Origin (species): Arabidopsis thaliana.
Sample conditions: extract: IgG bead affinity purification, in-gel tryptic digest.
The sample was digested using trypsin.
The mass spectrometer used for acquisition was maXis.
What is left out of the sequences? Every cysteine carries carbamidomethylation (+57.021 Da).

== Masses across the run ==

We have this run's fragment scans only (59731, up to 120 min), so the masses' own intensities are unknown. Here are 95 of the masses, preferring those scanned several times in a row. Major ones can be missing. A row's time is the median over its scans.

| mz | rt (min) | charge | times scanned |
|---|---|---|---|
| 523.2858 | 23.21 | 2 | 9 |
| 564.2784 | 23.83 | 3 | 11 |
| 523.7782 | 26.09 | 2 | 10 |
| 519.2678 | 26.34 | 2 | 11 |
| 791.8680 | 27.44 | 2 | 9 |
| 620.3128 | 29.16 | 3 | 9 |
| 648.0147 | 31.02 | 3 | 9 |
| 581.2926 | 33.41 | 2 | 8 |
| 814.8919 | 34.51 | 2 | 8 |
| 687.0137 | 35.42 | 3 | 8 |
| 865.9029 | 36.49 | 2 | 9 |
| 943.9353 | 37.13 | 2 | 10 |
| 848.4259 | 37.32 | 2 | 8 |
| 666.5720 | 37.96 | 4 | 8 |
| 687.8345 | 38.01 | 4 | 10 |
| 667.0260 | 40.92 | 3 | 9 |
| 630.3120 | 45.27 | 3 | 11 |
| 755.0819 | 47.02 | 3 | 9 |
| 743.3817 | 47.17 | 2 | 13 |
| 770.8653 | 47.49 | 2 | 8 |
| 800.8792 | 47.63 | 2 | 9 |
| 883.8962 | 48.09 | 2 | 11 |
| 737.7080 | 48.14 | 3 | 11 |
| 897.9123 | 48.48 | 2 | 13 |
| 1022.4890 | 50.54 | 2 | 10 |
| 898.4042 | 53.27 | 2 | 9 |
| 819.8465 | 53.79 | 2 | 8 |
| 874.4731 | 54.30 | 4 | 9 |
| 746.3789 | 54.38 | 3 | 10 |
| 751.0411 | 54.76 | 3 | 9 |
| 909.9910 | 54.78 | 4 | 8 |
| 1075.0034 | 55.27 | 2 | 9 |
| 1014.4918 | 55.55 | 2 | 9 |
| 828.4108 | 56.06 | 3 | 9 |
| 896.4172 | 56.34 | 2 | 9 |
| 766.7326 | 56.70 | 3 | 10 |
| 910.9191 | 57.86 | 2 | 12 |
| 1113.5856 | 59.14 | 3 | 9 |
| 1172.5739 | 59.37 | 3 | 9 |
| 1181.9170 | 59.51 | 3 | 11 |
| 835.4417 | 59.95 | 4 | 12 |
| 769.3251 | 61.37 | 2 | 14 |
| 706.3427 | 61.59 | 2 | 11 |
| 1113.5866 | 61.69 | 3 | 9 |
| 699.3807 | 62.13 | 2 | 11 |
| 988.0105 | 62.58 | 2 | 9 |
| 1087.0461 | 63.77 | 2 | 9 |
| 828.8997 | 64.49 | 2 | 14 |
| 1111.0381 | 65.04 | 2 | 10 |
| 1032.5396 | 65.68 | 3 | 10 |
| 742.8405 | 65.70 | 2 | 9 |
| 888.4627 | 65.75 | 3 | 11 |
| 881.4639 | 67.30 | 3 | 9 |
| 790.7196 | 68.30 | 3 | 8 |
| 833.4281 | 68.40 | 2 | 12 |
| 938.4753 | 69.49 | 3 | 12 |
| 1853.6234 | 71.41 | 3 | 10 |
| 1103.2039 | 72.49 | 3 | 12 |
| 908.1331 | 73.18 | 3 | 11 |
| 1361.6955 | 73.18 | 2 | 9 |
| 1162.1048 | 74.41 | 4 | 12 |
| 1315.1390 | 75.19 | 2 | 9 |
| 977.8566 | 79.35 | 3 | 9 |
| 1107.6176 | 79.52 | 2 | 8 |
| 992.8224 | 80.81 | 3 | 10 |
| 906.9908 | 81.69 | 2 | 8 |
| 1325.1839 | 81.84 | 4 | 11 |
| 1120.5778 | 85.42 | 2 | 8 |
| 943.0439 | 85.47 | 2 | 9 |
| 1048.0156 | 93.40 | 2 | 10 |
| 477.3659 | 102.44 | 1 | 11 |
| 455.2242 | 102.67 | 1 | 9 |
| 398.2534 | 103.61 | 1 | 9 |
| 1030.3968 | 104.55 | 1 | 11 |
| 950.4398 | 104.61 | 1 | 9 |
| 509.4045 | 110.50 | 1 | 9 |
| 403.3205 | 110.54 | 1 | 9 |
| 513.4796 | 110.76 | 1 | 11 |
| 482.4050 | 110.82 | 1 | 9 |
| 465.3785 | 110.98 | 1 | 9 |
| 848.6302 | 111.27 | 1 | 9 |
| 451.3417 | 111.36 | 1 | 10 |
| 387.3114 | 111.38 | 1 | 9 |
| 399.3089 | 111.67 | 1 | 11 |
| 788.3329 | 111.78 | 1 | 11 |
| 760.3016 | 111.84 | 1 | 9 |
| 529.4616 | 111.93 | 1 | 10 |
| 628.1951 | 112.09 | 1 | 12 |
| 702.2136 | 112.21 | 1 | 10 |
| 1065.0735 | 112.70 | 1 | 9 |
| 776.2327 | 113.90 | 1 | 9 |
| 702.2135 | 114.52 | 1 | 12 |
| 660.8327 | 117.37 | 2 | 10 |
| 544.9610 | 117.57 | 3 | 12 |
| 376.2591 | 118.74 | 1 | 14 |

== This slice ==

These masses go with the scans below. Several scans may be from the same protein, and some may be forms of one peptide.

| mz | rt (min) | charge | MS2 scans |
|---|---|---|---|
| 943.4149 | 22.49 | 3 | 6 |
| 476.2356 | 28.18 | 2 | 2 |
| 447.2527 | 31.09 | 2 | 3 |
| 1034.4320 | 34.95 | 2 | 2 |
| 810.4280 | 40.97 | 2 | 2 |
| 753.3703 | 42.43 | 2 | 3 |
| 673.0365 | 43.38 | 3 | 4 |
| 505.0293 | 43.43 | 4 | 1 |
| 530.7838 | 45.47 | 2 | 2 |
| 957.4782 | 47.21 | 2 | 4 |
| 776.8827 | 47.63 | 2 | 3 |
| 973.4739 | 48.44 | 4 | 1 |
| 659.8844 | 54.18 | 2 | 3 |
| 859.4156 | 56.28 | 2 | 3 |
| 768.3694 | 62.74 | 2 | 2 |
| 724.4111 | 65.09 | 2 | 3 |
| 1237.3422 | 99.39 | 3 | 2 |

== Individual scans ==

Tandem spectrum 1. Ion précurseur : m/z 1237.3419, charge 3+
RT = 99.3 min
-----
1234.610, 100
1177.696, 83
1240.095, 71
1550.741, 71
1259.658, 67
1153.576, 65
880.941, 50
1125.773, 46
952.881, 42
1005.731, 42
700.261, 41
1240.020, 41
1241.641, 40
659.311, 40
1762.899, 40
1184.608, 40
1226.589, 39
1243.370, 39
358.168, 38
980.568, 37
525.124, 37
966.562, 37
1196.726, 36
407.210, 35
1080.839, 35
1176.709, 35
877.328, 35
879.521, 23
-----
Top candidate: VVQIPVTAATTIPIPSFLTPIPDSLDTLMEFINR, probability 60%
Protein: Ubiquitin-like domain-containing protein (Q9FH07), if the peptide is right
Fragment assignments: {"1234.61": "y10-NH3", "1550.74": "y13", "1153.58": "y20^2+", "880.94": "y15^2+", "980.57": "b10", "879.52": "b9"}

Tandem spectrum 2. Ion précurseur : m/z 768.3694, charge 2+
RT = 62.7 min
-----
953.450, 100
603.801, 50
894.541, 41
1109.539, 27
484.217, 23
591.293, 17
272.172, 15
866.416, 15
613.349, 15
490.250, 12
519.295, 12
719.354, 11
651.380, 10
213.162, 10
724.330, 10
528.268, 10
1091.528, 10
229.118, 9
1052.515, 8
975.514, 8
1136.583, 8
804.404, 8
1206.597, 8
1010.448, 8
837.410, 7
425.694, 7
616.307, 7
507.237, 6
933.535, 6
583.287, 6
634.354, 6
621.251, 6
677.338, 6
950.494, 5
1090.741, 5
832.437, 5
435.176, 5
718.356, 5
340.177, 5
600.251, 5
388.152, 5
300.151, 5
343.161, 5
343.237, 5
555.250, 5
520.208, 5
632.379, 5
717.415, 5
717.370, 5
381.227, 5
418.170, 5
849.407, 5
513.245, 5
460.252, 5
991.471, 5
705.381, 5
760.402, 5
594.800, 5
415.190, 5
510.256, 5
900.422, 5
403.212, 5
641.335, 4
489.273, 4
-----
Top candidate: [Gln->pyro-Glu]-QAFPGVSFQTSMPR, probability 99%
Protein: Ubiquitin-like domain-containing protein (Q9FH07)
Fragment assignments: {"953.45": "y8", "603.80": "y11^2+", "1109.54": "y10", "484.22": "b5", "591.29": "y5", "272.17": "y2", "866.42": "y7", "490.25": "y4", "719.35": "y6", "1091.53": "y10-H2O", "1052.52": "y9", "1206.60": "y11", "616.31": "int. PGVSFQ", "583.29": "b6", "677.34": "y12^2+", "849.41": "y7-NH3", "594.80": "y11-H2O^2+", "403.21": "y3"}

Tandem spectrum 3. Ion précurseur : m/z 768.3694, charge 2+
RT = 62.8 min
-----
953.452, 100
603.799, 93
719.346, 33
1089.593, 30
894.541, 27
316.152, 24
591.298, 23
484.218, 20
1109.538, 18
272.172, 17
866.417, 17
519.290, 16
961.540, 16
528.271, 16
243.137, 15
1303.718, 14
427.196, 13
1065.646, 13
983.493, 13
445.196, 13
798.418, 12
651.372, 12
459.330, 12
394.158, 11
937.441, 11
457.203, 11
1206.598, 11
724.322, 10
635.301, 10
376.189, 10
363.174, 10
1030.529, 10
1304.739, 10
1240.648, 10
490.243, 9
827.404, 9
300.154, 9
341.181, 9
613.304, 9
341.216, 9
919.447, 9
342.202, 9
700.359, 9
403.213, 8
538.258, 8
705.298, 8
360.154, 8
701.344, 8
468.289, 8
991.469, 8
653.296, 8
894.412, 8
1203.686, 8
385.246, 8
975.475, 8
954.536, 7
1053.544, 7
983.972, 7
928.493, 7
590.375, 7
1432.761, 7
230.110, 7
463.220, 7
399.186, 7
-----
Same precursor as scan 2 and at about the same time. Shared peaks include that scan's y4, y5, y6, y7, y8, y10, y11 and y11^2+.
Top candidate: [Gln->pyro-Glu]-QAFPGVSFQTSMPR, probability 99%
Protein: Ubiquitin-like domain-containing protein (Q9FH07)
Fragment assignments: {"953.45": "y8", "603.80": "y11^2+", "719.35": "y6", "591.30": "y5", "484.22": "b5", "1109.54": "y10", "272.17": "y2", "866.42": "y7", "427.20": "b4", "1206.60": "y11", "490.24": "y4", "341.18": "int. PGVS", "403.21": "y3", "701.34": "y6-H2O", "653.30": "b7-NH3"}
Looks chimeric with: SDLEMQYETLQEELMALKK [z=3] - b3 316.15, y4 459.33, y8 961.54, y9 1089.59, y12 1432.76

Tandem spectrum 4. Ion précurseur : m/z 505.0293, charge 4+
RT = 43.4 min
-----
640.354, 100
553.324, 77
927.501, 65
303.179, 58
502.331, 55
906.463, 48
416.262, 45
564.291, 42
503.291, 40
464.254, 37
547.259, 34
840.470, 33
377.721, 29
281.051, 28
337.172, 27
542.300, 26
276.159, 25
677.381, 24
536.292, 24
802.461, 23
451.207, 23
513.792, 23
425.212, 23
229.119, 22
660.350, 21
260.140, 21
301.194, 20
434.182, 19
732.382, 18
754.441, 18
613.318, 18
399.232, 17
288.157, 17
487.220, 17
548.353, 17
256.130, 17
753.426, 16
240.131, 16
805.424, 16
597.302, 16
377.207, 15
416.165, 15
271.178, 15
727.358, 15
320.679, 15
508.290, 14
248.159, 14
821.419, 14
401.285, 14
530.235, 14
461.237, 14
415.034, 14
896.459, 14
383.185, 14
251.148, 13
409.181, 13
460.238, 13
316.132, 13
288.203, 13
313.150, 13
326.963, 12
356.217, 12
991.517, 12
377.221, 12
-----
Top candidate: NAQHLLSGLGVSSLSHIAGR, probability 99%
Protein: Ubiquitin-like domain-containing protein (Q9FH07)
Fragment assignments: {"640.35": "y6", "553.32": "y5", "927.50": "y9", "303.18": "y3", "416.26": "y4", "564.29": "b5", "464.25": "y9^2+", "547.26": "b5-NH3", "840.47": "y8", "542.30": "y11^2+", "677.38": "b6", "536.29": "y5-NH3", "451.21": "b4", "513.79": "y10^2+", "425.21": "int. SLSH", "660.35": "b6-NH3", "434.18": "b4-NH3", "399.23": "y4-NH3", "288.16": "int. SSL", "753.43": "y7", "320.68": "y6^2+", "821.42": "b8", "251.15": "int. HL", "991.52": "b10", "377.22": "y7^2+"}

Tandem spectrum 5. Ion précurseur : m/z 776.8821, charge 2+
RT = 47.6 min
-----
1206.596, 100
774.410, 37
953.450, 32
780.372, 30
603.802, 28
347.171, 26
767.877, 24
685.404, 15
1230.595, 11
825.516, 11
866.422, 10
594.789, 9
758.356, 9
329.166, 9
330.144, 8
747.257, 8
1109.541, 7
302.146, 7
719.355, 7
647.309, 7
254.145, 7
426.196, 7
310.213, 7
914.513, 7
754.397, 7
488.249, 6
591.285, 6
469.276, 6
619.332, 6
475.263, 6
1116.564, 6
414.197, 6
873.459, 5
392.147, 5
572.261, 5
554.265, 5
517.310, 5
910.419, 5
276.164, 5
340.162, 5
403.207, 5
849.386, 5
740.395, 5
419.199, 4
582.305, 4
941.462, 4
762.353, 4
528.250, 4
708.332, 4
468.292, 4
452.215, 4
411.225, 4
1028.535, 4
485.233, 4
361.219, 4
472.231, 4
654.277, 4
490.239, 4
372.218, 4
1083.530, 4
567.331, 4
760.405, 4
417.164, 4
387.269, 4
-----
Relative to scan 2, the neutral mass is about 17.03 Da heavier. The peaks in common include that scan's y4, y5, y6, y7, y8, y10, y11 and y11^2+.
Top candidate: QAFPGVSFQTSMPR, probability 99%
Protein: Ubiquitin-like domain-containing protein (Q9FH07)
Fragment assignments: {"1206.60": "y11", "953.45": "y8", "603.80": "y11^2+", "347.17": "b3", "767.88": "p-H2O^2+", "866.42": "y7", "594.79": "y11-H2O^2+", "329.17": "b3-H2O", "330.14": "b3-NH3", "1109.54": "y10", "719.36": "y6", "488.25": "int. PGVSF", "591.29": "y5", "403.21": "y3", "849.39": "y7-NH3", "582.31": "b6-H2O", "472.23": "y4-H2O", "490.24": "y4"}

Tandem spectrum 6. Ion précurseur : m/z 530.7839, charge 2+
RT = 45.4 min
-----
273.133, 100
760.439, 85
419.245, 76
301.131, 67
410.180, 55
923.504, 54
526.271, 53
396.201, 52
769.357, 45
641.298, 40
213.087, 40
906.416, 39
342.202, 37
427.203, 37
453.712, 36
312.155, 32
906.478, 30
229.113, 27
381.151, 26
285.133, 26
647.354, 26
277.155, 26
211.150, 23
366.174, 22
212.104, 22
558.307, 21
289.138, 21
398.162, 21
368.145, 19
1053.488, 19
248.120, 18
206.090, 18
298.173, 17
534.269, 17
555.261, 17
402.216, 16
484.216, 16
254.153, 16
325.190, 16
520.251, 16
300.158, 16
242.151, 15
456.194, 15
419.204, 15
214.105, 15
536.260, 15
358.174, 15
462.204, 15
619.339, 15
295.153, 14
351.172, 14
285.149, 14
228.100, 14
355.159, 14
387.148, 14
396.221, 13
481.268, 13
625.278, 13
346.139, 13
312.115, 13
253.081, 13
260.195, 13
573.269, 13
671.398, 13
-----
Top candidate: HYLLDLMR, probability 99%
Protein: Clustered mitochondria protein (FMT, F4J5S1)
Fragment assignments: {"273.13": "a2", "760.44": "y6", "419.25": "y3", "301.13": "b2", "923.50": "y7", "396.20": "b3-H2O", "342.20": "int. LLD", "906.48": "y7-NH3", "647.35": "y5", "289.14": "y2-NH3", "534.27": "y4", "402.22": "y3-NH3"}

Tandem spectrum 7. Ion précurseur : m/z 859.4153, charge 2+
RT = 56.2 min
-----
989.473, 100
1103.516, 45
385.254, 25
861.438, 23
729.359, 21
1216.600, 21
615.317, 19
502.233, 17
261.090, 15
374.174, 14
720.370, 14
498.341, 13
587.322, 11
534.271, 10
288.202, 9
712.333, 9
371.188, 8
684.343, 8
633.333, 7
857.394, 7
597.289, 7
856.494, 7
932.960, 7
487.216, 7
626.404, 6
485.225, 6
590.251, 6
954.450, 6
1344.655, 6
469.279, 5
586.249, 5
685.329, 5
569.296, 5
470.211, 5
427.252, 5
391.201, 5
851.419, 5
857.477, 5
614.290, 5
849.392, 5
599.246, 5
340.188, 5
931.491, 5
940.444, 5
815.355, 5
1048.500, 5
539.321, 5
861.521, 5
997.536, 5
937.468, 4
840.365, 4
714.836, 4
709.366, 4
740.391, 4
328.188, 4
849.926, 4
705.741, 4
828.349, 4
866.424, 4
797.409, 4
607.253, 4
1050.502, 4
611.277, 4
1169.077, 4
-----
Top candidate: MELQLNPGDSVMDIR, probability 99%
Protein: Clustered mitochondria protein (FMT, F4J5S1)
Fragment assignments: {"989.47": "y9", "1103.52": "y10", "729.36": "b6", "1216.60": "y11", "615.32": "b5", "502.23": "b4", "261.09": "b2", "374.17": "b3", "720.37": "y6", "587.32": "a5", "534.27": "y4", "288.20": "y2", "712.33": "b6-NH3", "633.33": "y5", "1344.66": "y12", "469.28": "int. LQLN"}

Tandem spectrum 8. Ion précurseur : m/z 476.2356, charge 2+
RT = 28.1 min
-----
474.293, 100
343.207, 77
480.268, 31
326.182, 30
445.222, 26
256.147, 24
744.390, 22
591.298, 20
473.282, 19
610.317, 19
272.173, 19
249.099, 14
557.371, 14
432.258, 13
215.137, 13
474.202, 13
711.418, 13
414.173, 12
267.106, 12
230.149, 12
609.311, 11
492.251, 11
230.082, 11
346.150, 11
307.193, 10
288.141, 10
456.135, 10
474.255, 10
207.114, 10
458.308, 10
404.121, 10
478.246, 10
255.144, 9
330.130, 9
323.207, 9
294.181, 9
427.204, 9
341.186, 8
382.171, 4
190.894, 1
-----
Top candidate: GGDLEHPAR, probability 98%
Protein: Ubiquitin-like domain-containing protein (Q9FH07)
Fragment assignments: {"343.21": "y3", "480.27": "y4", "326.18": "y3-NH3", "591.30": "y5-H2O", "609.31": "y5", "230.08": "b3"}

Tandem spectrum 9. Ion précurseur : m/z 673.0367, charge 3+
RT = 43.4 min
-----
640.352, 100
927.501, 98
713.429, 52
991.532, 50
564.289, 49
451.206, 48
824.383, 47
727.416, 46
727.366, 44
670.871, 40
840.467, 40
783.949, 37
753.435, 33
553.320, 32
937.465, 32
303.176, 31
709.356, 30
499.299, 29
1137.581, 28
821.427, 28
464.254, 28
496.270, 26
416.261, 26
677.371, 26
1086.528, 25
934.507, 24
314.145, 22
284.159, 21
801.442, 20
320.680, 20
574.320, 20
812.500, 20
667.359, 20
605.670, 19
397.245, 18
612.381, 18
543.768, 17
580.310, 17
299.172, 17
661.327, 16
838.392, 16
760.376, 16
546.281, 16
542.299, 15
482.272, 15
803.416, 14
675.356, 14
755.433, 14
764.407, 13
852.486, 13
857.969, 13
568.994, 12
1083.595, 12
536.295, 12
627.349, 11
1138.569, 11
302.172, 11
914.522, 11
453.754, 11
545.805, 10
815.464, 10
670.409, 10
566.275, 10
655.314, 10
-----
The same neutral mass as scan 4, at another charge and at about the same time. Shared peaks include scan 4's y5, y6, y6^2+, y7, y8, y9, y9^2+ and y11^2+.
Top candidate: NAQHLLSGLGVSSLSHIAGR, probability 99%
Protein: Ubiquitin-like domain-containing protein (Q9FH07)
Fragment assignments: {"640.35": "y6", "927.50": "y9", "991.53": "b10", "564.29": "b5", "451.21": "b4", "727.42": "y15^2+", "670.87": "y14^2+", "840.47": "y8", "783.95": "y16^2+", "753.44": "y7", "553.32": "y5", "303.18": "y3", "821.43": "b8", "464.25": "y9^2+", "496.27": "b10^2+", "416.26": "y4", "677.37": "b6", "934.51": "b9", "314.15": "b3", "320.68": "y6^2+", "667.36": "p-NH3^3+", "580.31": "b12-H2O^2+", "546.28": "b5-H2O", "542.30": "y11^2+", "803.42": "b8-H2O", "764.41": "b7", "852.49": "y17^2+", "857.97": "b17^2+", "1083.60": "y11", "536.30": "y5-NH3", "627.35": "y13^2+", "545.81": "b11^2+"}

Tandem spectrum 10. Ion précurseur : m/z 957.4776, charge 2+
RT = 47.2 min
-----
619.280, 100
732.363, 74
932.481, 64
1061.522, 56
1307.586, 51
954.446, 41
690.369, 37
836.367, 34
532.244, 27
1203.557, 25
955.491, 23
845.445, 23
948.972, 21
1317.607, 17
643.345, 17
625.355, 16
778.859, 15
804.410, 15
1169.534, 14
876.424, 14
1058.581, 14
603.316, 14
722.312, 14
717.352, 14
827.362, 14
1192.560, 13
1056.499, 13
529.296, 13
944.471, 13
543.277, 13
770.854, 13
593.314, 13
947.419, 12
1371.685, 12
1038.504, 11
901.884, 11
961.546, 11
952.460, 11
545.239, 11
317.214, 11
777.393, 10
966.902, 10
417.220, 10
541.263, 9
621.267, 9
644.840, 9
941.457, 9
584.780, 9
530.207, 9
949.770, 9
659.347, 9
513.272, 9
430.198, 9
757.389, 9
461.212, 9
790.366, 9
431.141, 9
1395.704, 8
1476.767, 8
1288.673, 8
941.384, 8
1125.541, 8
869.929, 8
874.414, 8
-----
Top candidate: SVENIVFSSFNPPPSHR, probability 90%
Protein: Clustered mitochondria protein (FMT, F4J5S1)
Fragment assignments: {"690.37": "y6", "948.97": "p-NH3^2+", "804.41": "y7", "543.28": "b5", "593.31": "y5", "1371.69": "y12", "1038.50": "y9", "430.20": "b4", "1125.54": "y10"}

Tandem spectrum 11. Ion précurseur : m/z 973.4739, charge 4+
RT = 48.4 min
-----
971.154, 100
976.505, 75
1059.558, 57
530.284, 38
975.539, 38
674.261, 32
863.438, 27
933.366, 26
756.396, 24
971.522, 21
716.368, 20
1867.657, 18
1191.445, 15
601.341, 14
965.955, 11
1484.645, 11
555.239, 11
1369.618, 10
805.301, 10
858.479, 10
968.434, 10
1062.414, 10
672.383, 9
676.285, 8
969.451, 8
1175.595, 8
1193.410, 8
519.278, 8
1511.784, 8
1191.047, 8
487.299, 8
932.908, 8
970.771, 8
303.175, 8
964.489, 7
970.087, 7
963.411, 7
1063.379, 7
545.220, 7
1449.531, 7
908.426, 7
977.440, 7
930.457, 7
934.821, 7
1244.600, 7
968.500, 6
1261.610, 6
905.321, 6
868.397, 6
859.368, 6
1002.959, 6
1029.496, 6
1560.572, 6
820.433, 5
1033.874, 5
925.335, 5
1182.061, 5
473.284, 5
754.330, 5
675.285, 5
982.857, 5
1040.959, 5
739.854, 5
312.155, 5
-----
Top candidate: DSNTSSVPAAVPSHSTGENVSAGVQPGLGDDVSVAQINAR, probability 90%
Protein: Ubiquitin-like domain-containing protein (Q9FH07)
Fragment assignments: {"674.26": "b7-NH3", "756.40": "y15^2+", "601.34": "y5", "858.48": "y8", "672.38": "y6", "969.45": "b20^2+", "1511.78": "y15", "1244.60": "y12", "968.50": "y20-H2O^2+", "859.37": "b9", "1029.50": "b11", "820.43": "y16^2+", "1182.06": "b25-NH3^2+", "473.28": "y4"}

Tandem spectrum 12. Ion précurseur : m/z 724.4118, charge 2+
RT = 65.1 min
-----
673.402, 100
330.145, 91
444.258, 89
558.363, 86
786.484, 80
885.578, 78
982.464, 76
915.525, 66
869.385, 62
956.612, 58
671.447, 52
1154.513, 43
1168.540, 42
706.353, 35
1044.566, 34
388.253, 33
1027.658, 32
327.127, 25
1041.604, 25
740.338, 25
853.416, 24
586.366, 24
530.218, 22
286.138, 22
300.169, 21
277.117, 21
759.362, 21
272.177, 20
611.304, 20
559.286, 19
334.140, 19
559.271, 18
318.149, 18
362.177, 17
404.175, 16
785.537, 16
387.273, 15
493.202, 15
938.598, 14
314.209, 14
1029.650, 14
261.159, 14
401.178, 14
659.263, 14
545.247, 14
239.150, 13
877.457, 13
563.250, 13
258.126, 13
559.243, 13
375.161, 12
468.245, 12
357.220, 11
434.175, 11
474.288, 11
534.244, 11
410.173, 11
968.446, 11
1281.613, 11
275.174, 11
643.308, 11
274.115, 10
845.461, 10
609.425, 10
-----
Top candidate: SGFEAATLIGLLQK, probability 99%
Protein: Clustered mitochondria protein (FMT, F4J5S1)
Fragment assignments: {"558.36": "y5", "885.58": "y8", "956.61": "y9", "671.45": "y6", "388.25": "y3", "1027.66": "y10", "759.36": "b8-H2O", "334.14": "int. GFE", "938.60": "y9-H2O", "563.25": "b6", "275.17": "y2", "274.12": "b3-H2O"}

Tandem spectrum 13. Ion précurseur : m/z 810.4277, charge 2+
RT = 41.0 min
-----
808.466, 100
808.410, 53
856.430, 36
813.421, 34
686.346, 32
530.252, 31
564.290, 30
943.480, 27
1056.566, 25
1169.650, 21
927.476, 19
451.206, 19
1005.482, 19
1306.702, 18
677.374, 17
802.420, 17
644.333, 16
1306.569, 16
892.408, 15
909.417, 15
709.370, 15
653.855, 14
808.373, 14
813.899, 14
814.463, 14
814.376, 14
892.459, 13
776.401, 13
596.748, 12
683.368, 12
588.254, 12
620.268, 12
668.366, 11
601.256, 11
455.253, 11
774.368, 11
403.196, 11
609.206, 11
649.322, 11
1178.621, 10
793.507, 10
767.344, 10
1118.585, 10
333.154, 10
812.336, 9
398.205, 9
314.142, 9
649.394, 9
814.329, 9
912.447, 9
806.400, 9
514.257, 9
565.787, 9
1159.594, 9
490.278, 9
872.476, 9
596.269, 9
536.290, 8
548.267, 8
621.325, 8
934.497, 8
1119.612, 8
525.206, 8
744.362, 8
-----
Compared with scan 4, this peptide measures about 397.25 Da lighter. The peaks in common include scan 4's b4, b5 and b6. Shifted by that mass: that scan's y9 to 530.25 (y5 here).
Top candidate: NAQHLLSGLGVSSLSH, probability 85%
Protein: Ubiquitin-like domain-containing protein (Q9FH07)
Fragment assignments: {"686.35": "y7", "530.25": "y5", "564.29": "b5", "943.48": "y10", "1056.57": "y11", "1169.65": "y12", "451.21": "b4", "1306.70": "y13", "677.37": "b6", "709.37": "y14-NH3^2+", "653.86": "y13^2+", "314.14": "b3", "536.29": "a5", "934.50": "b9"}

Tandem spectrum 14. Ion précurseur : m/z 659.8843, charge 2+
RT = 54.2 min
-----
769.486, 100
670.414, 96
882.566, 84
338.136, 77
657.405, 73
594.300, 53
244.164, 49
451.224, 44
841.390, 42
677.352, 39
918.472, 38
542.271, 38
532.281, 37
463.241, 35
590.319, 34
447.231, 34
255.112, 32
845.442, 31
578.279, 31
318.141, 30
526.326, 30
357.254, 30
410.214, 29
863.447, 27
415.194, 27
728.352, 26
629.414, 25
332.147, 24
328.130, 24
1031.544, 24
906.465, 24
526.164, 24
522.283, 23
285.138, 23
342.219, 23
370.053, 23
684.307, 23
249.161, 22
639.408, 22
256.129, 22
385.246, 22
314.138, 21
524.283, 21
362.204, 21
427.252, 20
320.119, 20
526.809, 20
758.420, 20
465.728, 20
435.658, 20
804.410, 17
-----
Top candidate: VSSYLVDVVLPK, probability 99%
Protein: Clustered mitochondria protein (FMT, F4J5S1)
Fragment assignments: {"769.49": "y7", "670.41": "y6", "882.57": "y8", "338.14": "int. SSY", "244.16": "y2", "532.28": "b5-H2O", "845.44": "b8-H2O", "357.25": "y3", "863.45": "b8", "256.13": "b3-H2O", "385.25": "y7^2+"}

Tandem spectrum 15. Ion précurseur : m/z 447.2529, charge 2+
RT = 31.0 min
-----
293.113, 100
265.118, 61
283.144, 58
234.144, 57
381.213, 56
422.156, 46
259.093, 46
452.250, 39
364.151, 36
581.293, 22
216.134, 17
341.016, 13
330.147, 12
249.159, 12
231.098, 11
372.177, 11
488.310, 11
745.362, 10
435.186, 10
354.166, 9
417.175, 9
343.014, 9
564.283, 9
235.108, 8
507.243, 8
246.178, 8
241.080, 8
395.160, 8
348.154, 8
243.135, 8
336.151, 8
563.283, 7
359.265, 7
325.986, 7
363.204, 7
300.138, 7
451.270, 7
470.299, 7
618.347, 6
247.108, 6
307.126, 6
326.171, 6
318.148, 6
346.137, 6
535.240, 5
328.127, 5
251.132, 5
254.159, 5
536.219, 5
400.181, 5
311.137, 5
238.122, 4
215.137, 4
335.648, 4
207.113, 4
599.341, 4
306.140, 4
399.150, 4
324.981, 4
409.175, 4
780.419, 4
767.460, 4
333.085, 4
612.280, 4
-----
Top candidate: LYEEIVK, probability 55%
Protein: Signal recognition particle subunit SRP72 (At1g67680, Q9FXD4), if the peptide is right
Fragment assignments: {"249.16": "a2", "488.31": "y4", "507.24": "a4", "246.18": "y2", "359.27": "y3", "470.30": "y4-H2O", "535.24": "b4", "599.34": "y5-H2O", "780.42": "y6"}

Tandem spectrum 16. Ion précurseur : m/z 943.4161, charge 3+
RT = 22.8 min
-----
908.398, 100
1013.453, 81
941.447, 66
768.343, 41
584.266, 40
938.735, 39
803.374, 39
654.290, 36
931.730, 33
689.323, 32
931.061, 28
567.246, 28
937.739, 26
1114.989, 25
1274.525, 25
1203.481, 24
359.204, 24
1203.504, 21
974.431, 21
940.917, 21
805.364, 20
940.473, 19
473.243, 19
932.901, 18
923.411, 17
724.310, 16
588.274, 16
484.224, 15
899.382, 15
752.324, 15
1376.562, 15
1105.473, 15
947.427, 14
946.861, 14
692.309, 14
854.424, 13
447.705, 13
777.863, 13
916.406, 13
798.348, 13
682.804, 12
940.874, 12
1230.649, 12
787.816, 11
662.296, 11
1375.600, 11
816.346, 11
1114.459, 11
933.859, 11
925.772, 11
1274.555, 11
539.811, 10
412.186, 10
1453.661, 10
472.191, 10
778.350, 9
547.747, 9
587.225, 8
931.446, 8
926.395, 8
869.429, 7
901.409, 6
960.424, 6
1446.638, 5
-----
Top candidate: QPAESAPSSGTPSQGATANDGNNTN[Deamidated]GGPSR, probability 98%
Protein: Ubiquitin-like domain-containing protein (Q9FH07)
Fragment assignments: {"908.40": "y19^2+", "1013.45": "b11", "768.34": "b8", "584.27": "b6", "803.37": "y8", "689.32": "y7", "567.25": "b6-NH3", "937.74": "p-NH3^3+", "1274.53": "y13", "359.20": "y3", "1203.50": "y12", "974.43": "y10", "473.24": "y5", "588.27": "y6", "899.38": "y9-H2O", "752.32": "y16^2+", "1375.60": "y14", "816.35": "y17^2+", "1114.46": "y24-NH3^2+", "1453.66": "b16", "1446.64": "y15"}

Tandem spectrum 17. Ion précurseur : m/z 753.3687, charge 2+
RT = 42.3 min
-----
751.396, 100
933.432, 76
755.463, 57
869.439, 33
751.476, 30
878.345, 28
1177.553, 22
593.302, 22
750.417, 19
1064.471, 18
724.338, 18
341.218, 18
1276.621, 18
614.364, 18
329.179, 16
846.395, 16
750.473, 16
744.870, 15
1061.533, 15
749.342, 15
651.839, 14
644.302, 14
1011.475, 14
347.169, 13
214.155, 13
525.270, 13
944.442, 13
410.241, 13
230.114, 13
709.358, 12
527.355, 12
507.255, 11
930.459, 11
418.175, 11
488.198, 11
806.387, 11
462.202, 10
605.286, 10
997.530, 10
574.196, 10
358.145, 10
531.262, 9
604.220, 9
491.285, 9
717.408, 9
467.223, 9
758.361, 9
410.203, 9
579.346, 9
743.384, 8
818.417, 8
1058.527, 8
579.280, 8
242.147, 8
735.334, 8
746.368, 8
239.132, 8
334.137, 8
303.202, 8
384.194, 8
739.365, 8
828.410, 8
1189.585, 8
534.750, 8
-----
Top candidate: TQVLEELDSAADSK, probability 90%
Protein: YTH domain-containing family protein (At3g13060, A0A384LL64)
Fragment assignments: {"1177.55": "y11", "1064.47": "y10", "1276.62": "y12", "329.18": "b3", "230.11": "b2", "806.39": "y8"}

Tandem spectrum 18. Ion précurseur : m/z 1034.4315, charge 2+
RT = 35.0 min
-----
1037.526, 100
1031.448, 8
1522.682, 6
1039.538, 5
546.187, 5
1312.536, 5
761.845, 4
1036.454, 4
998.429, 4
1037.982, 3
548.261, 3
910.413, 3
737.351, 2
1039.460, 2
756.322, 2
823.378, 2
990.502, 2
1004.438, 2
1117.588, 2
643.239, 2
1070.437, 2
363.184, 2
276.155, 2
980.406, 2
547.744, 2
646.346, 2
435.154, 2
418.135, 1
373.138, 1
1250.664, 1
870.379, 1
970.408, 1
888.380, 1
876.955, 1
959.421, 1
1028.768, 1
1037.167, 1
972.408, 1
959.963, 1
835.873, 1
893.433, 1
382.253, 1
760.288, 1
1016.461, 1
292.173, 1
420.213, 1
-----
Top candidate: [Acetyl]-MEDQPINQCSSSTNASEK, probability 99%
Protein: Ubiquitin-like domain-containing protein (Q9FH07)
Fragment assignments: {"1522.68": "y14", "546.19": "b4", "1312.54": "y12", "761.85": "y14^2+", "998.43": "b8", "548.26": "y5", "910.41": "y9", "756.32": "b6", "823.38": "y8", "643.24": "b5", "1070.44": "y10", "363.18": "y3", "276.16": "y2", "980.41": "b8-H2O", "373.14": "int. EDQ"}

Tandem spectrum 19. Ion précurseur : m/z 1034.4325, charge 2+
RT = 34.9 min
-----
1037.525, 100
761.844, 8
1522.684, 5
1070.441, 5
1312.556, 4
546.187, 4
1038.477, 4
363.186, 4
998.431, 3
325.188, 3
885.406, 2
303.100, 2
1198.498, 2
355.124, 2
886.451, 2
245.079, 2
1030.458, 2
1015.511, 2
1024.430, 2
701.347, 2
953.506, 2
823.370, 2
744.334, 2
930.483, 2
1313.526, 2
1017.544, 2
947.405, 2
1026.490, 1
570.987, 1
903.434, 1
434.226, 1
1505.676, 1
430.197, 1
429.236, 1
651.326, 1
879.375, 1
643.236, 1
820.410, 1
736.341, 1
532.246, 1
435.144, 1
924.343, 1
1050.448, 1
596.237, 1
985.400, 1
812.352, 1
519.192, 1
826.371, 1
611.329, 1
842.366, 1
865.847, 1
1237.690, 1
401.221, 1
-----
Same precursor as scan 18 and at about the same time. Recurring here: scan 18's b5, b8, y3, y8, y10, y12, y14 and y14^2+.
Top candidate: [Acetyl]-MEDQPINQCSSSTNASEK, probability 99%
Protein: Ubiquitin-like domain-containing protein (Q9FH07)
Fragment assignments: {"761.84": "y14^2+", "1522.68": "y14", "1070.44": "y10", "1312.56": "y12", "546.19": "b4", "363.19": "y3", "998.43": "b8", "325.19": "int. PIN", "303.10": "b2", "1198.50": "y11", "823.37": "y8", "434.23": "y4", "1505.68": "y14-NH3", "643.24": "b5", "736.34": "y7"}

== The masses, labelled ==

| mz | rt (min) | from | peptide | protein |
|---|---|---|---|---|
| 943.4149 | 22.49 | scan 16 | QPAESAPSSGTPSQGATANDGNNTN[Deamidated]GGPSR | Ubiquitin-like domain-containing protein (Q9FH07) |
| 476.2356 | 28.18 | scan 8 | GGDLEHPAR | Ubiquitin-like domain-containing protein (Q9FH07) |
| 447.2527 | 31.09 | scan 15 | LYEEIVK (uncertain) | Signal recognition particle subunit SRP72 (Q9FXD4), if the peptide is right |
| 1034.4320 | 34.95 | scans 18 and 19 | [Acetyl]-MEDQPINQCSSSTNASEK | Ubiquitin-like domain-containing protein (Q9FH07) |
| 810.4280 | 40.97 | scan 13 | NAQHLLSGLGVSSLSH | Ubiquitin-like domain-containing protein (Q9FH07) |
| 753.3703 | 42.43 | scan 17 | TQVLEELDSAADSK | YTH domain-containing family protein (A0A384LL64) |
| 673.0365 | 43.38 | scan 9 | NAQHLLSGLGVSSLSHIAGR | Ubiquitin-like domain-containing protein (Q9FH07) |
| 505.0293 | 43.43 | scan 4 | NAQHLLSGLGVSSLSHIAGR | Ubiquitin-like domain-containing protein (Q9FH07) |
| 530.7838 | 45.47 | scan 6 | HYLLDLMR | FMT |
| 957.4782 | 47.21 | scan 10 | SVENIVFSSFNPPPSHR | FMT |
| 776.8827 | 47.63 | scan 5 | QAFPGVSFQTSMPR | Ubiquitin-like domain-containing protein (Q9FH07) |
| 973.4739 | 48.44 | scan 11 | DSNTSSVPAAVPSHSTGENVSAGVQPGLGDDVSVAQINAR | Ubiquitin-like domain-containing protein (Q9FH07) |
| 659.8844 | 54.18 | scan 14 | VSSYLVDVVLPK | FMT |
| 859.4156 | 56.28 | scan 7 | MELQLNPGDSVMDIR | FMT |
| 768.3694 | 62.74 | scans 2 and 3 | [Gln->pyro-Glu]-QAFPGVSFQTSMPR | Ubiquitin-like domain-containing protein (Q9FH07) |
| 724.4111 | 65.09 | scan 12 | SGFEAATLIGLLQK | FMT |
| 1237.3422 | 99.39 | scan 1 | VVQIPVTAATTIPIPSFLTPIPDSLDTLMEFINR (uncertain) | Ubiquitin-like domain-containing protein (Q9FH07), if the peptide is right |

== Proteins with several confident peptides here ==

- Scans 2, 3, 4, 5, 8, 9, 11, 13, 16, 18 and 19: 7 peptides of Ubiquitin-like domain-containing protein (Q9FH07). These scans cover residues 24-41, 119-148, 239-252, 332-351, 490-529 and 603-611 of its 902 residues. Scan 1 may belong here too.
- Scans 6, 7, 10, 12 and 14: 5 peptides of Clustered mitochondria protein (FMT, F4J5S1). These scans cover residues 120-134, 269-285, 330-343, 654-661 and 793-804 of its 1407 residues.